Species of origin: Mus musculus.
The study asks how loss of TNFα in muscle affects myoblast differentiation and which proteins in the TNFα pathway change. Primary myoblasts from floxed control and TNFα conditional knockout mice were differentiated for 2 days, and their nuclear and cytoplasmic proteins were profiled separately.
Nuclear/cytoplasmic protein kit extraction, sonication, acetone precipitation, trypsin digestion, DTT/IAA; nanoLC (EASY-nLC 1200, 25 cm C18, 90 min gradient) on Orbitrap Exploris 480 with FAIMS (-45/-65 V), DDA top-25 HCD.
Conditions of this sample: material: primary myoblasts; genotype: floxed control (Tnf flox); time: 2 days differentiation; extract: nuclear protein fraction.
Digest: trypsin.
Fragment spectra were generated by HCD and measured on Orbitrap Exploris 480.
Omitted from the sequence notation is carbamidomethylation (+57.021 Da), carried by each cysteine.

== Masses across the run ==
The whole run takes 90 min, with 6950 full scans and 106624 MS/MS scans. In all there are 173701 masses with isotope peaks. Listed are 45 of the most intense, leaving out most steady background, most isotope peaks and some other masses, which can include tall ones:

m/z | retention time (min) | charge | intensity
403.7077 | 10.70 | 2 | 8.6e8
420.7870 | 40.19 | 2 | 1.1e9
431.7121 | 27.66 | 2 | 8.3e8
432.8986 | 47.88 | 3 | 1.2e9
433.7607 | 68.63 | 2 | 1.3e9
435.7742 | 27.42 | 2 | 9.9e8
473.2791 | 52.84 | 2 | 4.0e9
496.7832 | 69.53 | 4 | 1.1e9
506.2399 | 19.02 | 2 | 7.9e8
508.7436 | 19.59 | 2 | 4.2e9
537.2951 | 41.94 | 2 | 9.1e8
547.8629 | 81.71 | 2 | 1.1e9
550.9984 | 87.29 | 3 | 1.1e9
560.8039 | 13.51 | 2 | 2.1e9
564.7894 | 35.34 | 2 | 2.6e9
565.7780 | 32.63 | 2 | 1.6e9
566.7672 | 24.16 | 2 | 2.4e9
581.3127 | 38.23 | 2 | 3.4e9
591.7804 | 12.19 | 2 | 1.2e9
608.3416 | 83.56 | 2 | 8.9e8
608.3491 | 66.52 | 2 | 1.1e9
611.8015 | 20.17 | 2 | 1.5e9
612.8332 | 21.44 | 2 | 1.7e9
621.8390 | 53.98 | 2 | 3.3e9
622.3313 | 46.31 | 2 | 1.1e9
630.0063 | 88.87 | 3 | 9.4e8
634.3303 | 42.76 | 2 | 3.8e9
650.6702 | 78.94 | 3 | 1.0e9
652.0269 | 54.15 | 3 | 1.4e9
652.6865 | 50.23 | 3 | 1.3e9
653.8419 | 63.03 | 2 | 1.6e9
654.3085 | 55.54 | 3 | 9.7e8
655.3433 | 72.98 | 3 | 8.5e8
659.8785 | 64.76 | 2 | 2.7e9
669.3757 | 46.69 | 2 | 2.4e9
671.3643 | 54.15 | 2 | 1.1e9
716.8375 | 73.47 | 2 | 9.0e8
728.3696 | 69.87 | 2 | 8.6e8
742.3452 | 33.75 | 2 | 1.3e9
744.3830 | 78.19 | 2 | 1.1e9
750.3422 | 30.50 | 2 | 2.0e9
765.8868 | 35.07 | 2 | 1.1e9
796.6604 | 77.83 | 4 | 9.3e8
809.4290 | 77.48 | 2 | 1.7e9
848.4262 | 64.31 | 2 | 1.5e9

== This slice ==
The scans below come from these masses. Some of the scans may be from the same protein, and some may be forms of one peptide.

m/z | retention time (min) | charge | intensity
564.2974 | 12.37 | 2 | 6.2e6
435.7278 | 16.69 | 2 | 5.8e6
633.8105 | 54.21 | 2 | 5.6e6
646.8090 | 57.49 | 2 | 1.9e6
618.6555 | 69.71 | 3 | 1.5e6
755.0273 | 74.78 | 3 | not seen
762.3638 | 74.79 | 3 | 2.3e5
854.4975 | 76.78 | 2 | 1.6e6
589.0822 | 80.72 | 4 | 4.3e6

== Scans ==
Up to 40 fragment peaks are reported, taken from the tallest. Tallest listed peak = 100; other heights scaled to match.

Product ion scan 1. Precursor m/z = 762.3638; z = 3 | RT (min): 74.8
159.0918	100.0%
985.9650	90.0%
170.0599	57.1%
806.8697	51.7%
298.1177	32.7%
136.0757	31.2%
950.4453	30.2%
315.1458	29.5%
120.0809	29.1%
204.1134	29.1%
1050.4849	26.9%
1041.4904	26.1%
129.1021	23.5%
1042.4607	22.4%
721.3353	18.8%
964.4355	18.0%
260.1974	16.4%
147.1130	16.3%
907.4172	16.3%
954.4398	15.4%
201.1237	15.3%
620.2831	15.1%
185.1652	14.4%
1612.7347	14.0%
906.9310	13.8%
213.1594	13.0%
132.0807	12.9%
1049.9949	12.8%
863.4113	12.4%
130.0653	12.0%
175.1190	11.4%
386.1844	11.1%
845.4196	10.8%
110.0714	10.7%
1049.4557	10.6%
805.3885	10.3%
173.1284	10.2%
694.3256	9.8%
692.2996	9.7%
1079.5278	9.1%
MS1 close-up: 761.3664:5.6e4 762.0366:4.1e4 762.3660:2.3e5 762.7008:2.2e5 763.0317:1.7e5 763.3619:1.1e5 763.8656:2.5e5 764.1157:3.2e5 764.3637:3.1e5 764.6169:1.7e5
Ions assigned: y_1-H2O 129.1021; y_1 147.1130; imm. W 159.0918; int SL-CO 173.1284; int SL 201.1237; y_2 260.1974; b_2-NH3 298.1177; b_2 315.1458; b_3 386.1844; y_14++ 806.8697; y_15++ 863.4113; y_16++ 906.9310; y_17++ 950.4453; y_18++ 985.9650; y_19++ 1049.9949; y_9 1079.5278; y_14 1612.7347
Proposed peptide: WQASSLPADDLCTENAIMLK, carrying a sodium ion in place of a proton (+21.982 Da) at an undetermined site (0.40)
Protein: Cytoplasmic dynein 1 heavy chain 1 (Dync1h1, Q9JHU4), if the peptide is right

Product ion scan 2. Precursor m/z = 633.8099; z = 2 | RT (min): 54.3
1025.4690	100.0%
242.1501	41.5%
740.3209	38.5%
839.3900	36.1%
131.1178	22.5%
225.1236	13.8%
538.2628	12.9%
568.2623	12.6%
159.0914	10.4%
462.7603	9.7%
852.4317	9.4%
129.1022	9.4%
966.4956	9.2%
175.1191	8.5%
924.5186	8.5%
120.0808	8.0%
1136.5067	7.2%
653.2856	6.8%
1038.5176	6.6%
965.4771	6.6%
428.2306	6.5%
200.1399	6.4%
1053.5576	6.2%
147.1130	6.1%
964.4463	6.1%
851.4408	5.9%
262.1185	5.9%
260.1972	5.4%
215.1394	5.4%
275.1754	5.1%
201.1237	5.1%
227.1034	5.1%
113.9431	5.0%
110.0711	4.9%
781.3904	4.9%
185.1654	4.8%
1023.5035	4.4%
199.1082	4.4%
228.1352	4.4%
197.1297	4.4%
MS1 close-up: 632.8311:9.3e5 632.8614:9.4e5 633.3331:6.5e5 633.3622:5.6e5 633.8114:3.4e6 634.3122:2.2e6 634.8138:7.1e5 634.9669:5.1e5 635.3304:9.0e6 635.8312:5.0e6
Ions assigned: imm. F 120.0808; imm. W 159.0914; y_1 175.1191; b_2-NH3 225.1236; b_2 242.1501; b_3 428.2306; y_4 538.2628; y_9-H2O++ 568.2623; y_5 653.2856; y_6 740.3209; y_7 839.3900; y_8 1025.4690; y_9-NH3 1136.5067
Proposed peptide: IQWVSDFSER (0.99)
Protein: Cytoplasmic dynein 1 heavy chain 1 (Dync1h1, Q9JHU4)

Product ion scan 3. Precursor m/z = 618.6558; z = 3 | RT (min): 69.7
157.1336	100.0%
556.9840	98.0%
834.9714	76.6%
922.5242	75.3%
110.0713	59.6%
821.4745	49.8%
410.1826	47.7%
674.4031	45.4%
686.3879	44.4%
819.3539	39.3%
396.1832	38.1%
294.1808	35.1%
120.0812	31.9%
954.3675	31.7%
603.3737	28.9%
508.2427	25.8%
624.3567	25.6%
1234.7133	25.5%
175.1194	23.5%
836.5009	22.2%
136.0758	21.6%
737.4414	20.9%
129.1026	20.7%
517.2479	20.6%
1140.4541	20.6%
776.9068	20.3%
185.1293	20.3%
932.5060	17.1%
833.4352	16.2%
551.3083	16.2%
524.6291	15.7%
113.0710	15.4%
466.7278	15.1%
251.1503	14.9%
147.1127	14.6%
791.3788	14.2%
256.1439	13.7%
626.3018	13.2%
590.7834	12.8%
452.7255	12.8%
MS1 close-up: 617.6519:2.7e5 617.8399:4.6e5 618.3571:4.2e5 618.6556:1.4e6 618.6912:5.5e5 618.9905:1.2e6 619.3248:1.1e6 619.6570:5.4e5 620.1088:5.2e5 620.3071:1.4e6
Ions assigned: imm. H 110.0713; imm. F 120.0812; int LA-CO 157.1336; y_1 175.1194; int LA 185.1293; int LH 251.1503; b_7++ 410.1826; b_8++ 466.7278; b_9-H2O++ 508.2427; b_9++ 517.2479; b_10++ 590.7834; y_5 603.3737; b_11++ 626.3018; y_6 674.4031; y_13++ 776.9068; b_7 819.3539; y_7 821.4745; y_8 922.5242
Proposed peptide: GMLHQDHITFAMLLAR (0.99)
Protein: Cytoplasmic dynein 1 heavy chain 1 (Dync1h1, Q9JHU4)

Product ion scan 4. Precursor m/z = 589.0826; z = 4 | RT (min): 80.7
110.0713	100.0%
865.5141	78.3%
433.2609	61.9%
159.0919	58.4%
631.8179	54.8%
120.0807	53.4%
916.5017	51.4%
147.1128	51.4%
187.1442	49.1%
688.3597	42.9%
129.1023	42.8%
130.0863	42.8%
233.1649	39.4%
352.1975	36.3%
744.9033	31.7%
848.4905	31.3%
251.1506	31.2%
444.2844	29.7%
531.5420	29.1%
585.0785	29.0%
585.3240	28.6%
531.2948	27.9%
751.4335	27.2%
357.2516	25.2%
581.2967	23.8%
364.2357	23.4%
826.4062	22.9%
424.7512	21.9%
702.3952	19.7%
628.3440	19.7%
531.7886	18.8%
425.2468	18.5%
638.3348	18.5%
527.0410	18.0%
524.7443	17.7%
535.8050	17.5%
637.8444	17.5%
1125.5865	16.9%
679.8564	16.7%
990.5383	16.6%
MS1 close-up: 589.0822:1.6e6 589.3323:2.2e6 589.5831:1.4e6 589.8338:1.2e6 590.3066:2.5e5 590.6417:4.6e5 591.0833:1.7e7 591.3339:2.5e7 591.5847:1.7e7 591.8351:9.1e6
Ions assigned: imm. H 110.0713; y_1-H2O 129.1023; y_1-NH3 130.0863; y_1 147.1128; imm. W 159.0919; a_2 187.1442; int LH 251.1506; b_3 352.1975; y_3 357.2516; int LHL 364.2357; y_8-NH3++ 424.7512; y_8++ 433.2609; y_4 444.2844; b_11++ 631.8179; b_12++ 688.3597; b_13++ 744.9033; b_8 826.4062; y_8-NH3 848.4905; y_8 865.5141
Proposed peptide: TLHTTASNWLHLIPQT(-h2o)LSPLK (0.85)
Protein: Cytoplasmic dynein 1 heavy chain 1 (Dync1h1, Q9JHU4)

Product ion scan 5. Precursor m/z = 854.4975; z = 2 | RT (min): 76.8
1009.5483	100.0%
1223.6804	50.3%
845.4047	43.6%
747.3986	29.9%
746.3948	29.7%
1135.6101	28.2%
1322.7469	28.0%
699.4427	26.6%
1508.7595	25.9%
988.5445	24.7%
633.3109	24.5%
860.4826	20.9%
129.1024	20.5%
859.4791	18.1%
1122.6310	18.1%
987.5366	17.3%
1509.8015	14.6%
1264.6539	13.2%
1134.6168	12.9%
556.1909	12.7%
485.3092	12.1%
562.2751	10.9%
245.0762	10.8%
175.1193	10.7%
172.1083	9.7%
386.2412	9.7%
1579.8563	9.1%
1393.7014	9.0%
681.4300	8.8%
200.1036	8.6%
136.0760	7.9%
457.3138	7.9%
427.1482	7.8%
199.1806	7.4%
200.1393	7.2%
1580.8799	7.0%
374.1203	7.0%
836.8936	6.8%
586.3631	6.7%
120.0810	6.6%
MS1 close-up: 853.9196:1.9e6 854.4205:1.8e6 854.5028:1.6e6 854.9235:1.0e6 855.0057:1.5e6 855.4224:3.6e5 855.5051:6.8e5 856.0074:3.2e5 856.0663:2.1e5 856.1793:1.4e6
Ions assigned: imm. F 120.0810; imm. Y 136.0760; y_1 175.1193; b_2 200.1393; b_4 386.2412; a_5 457.3138; b_5 485.3092; b_6 586.3631; b_7-H2O 681.4300; b_7 699.4427; y_8 1009.5483; y_9 1122.6310; y_10 1223.6804; y_11 1322.7469
Proposed peptide: KASVVTLPVYLNFTR (0.99)
Protein: Cytoplasmic dynein 1 heavy chain 1 (Dync1h1, Q9JHU4)
Likely co-fragmented peptide: QADEEFQILANSWR, charge 2, m/z 853.92; its peaks: b_2 200.1036; y_4 562.2751; y_5 633.3109; y_6 746.3948; y_7 859.4791; y_8 987.5366

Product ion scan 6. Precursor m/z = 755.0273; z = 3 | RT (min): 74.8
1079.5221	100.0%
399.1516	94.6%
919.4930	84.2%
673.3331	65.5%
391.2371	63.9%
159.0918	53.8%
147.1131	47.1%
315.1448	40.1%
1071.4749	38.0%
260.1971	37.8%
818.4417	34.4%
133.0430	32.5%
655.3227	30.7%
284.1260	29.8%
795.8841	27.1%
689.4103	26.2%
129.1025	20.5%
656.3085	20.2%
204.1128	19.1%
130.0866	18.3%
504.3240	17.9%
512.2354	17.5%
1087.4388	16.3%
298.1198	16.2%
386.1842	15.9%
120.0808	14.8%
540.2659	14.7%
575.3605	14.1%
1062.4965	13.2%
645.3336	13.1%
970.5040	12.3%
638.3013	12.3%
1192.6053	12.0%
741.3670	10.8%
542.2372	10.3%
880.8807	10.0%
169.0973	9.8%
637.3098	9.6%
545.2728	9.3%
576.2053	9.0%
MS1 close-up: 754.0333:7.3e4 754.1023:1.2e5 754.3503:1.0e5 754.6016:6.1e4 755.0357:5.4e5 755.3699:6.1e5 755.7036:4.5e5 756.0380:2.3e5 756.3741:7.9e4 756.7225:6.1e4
Ions assigned: y_1-H2O 129.1025; y_1-NH3 130.0866; imm. C(cam) 133.0430; y_1 147.1131; imm. W 159.0918; int PA 169.0973; y_2 260.1971; int PAD 284.1260; b_2-NH3 298.1198; b_2 315.1448; b_3 386.1842; y_3 391.2371; int PADD 399.1516; y_4 504.3240; int PADDL 512.2354; y_9++ 540.2659; b_5-H2O 542.2372; y_5 575.3605; a_6 645.3336; b_6-H2O 655.3227; b_6-NH3 656.3085; b_6 673.3331; y_6 689.4103; y_14++ 795.8841; y_7 818.4417; y_8 919.4930; y_9-NH3 1062.4965; b_10 1071.4749; y_9 1079.5221; y_10 1192.6053
Proposed peptide: WQASSLPADDLCTENAIMLK (0.99)
Protein: Cytoplasmic dynein 1 heavy chain 1 (Dync1h1, Q9JHU4)

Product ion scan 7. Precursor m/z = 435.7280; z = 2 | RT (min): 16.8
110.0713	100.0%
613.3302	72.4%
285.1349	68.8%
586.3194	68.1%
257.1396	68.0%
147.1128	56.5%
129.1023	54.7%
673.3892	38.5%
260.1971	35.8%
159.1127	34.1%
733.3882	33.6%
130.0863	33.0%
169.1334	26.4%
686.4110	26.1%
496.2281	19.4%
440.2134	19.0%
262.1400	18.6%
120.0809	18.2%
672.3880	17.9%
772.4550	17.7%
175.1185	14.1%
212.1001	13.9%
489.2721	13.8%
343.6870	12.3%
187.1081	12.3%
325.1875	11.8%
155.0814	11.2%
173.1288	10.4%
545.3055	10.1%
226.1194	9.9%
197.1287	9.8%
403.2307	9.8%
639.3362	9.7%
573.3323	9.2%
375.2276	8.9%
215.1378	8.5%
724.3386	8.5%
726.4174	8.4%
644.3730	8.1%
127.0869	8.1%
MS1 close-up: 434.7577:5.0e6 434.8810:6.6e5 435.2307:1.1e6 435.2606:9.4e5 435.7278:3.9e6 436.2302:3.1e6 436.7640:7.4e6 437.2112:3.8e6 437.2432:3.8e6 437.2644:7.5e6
Ions assigned: imm. H 110.0713; imm. F 120.0809; y_1-H2O 129.1023; y_1-NH3 130.0863; y_1 147.1128; a_2 257.1396; y_2 262.1400; b_2 285.1349; int PNI 325.1875; y_3 375.2276; int PNID 440.2134; y_4 489.2721; b_4 496.2281; y_5 586.3194; b_6 724.3386; y_6 733.3882
Proposed peptide: HFPNIDK (0.99)
Protein: Cytoplasmic dynein 1 heavy chain 1 (Dync1h1, Q9JHU4)

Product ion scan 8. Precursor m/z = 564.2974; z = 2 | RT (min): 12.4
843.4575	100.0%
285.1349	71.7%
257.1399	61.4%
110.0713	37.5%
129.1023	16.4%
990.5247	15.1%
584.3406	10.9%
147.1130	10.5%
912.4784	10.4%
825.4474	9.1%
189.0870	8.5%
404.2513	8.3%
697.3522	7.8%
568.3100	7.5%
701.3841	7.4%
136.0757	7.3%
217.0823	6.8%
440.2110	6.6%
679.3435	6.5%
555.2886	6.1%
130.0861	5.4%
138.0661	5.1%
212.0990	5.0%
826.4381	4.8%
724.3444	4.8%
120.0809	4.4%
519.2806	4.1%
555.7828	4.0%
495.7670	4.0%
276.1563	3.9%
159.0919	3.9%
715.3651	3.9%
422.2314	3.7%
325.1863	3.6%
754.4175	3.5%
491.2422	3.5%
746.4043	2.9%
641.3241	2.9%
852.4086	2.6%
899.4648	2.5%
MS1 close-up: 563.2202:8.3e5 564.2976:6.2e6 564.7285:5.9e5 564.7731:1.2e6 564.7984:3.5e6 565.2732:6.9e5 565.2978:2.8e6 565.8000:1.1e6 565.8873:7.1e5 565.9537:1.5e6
Relative to scan 7, this peptide measures about 257.14 Da heavier. Recurring here: scan 7's b_2, b_6 and y_1. Moved by the same mass: that scan's y_2 to 519.2806 (y_4 here), y_4 to 746.4043 (y_6 here), y_5 to 843.4575 (y_7 here), y_6 to 990.5247 (y_8 here).
Ions assigned: imm. H 110.0713; imm. F 120.0809; y_1-H2O 129.1023; y_1-NH3 130.0861; y_1 147.1130; a_2 257.1399; y_2 276.1563; b_2 285.1349; int PNI 325.1863; y_3 404.2513; y_7++ 422.2314; int PNID 440.2110; b_8++ 491.2422; y_8++ 495.7670; y_4 519.2806; precursor-H2O++ 555.2886; precursor-NH3++ 555.7828; int PNIDK 568.3100; int PNIDKE 697.3522; b_6 724.3444; y_6 746.4043; y_7-H2O 825.4474; y_7-NH3 826.4381; y_7 843.4575; y_8 990.5247
Proposed peptide: HFPNIDKEK (0.99)
Protein: Cytoplasmic dynein 1 heavy chain 1 (Dync1h1, Q9JHU4)

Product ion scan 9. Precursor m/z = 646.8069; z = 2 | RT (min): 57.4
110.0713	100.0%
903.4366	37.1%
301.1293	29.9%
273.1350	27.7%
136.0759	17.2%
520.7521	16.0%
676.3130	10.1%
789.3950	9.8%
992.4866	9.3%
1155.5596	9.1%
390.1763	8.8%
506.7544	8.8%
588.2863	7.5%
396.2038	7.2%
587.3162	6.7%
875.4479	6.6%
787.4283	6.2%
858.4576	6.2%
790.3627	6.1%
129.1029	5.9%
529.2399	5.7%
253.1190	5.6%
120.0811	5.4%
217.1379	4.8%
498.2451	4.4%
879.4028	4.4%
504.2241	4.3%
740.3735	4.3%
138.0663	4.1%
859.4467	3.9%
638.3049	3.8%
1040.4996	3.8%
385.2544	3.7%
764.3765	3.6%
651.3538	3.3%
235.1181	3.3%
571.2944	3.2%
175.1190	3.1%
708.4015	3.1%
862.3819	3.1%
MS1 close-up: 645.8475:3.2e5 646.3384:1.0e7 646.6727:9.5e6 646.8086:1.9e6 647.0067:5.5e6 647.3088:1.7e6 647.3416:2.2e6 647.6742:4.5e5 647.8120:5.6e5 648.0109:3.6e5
Ions assigned: imm. H 110.0713; imm. F 120.0811; imm. Y 136.0759; y_2 253.1190; a_2 273.1350; b_2 301.1293; y_3 390.1763; b_3-H2O 396.2038; y_4 504.2241; b_8++ 520.7521; b_4 529.2399; precursor-NH3++ 638.3049; b_5 676.3130; y_6 764.3765; b_6 789.3950; y_7-NH3 862.3819; a_7 875.4479; y_7 879.4028; b_7 903.4366; y_8 992.4866; b_8 1040.4996; y_9 1155.5596
Proposed peptide: HYLDFINHYA (0.99)
Protein: Cytoplasmic dynein 1 heavy chain 1 (Dync1h1, Q9JHU4)

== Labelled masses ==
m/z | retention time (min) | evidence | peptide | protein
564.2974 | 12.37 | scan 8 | HFPNIDKEK | Dync1h1
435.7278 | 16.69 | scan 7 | HFPNIDK | Dync1h1
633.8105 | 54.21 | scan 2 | IQWVSDFSER | Dync1h1
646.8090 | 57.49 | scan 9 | HYLDFINHYA | Dync1h1
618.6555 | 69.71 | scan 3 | GMLHQDHITFAMLLAR | Dync1h1
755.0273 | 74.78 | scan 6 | WQASSLPADDLCTENAIMLK | Dync1h1
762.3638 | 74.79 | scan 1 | WQASSLPADDLCTENAIMLK plus a sodium ion in place of a proton (+21.982 Da), site not determined (only a guess) | Dync1h1, if the peptide is right
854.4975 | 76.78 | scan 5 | KASVVTLPVYLNFTR | Dync1h1
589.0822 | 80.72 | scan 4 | TLHTTASNWLHLIPQT(-h2o)LSPLK | Dync1h1

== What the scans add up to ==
- Scans 2, 3, 4, 5, 6, 7, 8 and 9: 8 peptides of Cytoplasmic dynein 1 heavy chain 1 (Dync1h1, Q9JHU4). These scans cover residues 2855-2863, 3173-3182, 3560-3579, 3872-3887, 4377-4397, 4474-4483 and 4599-4613 of its 4644 residues. Scan 1 may belong here too.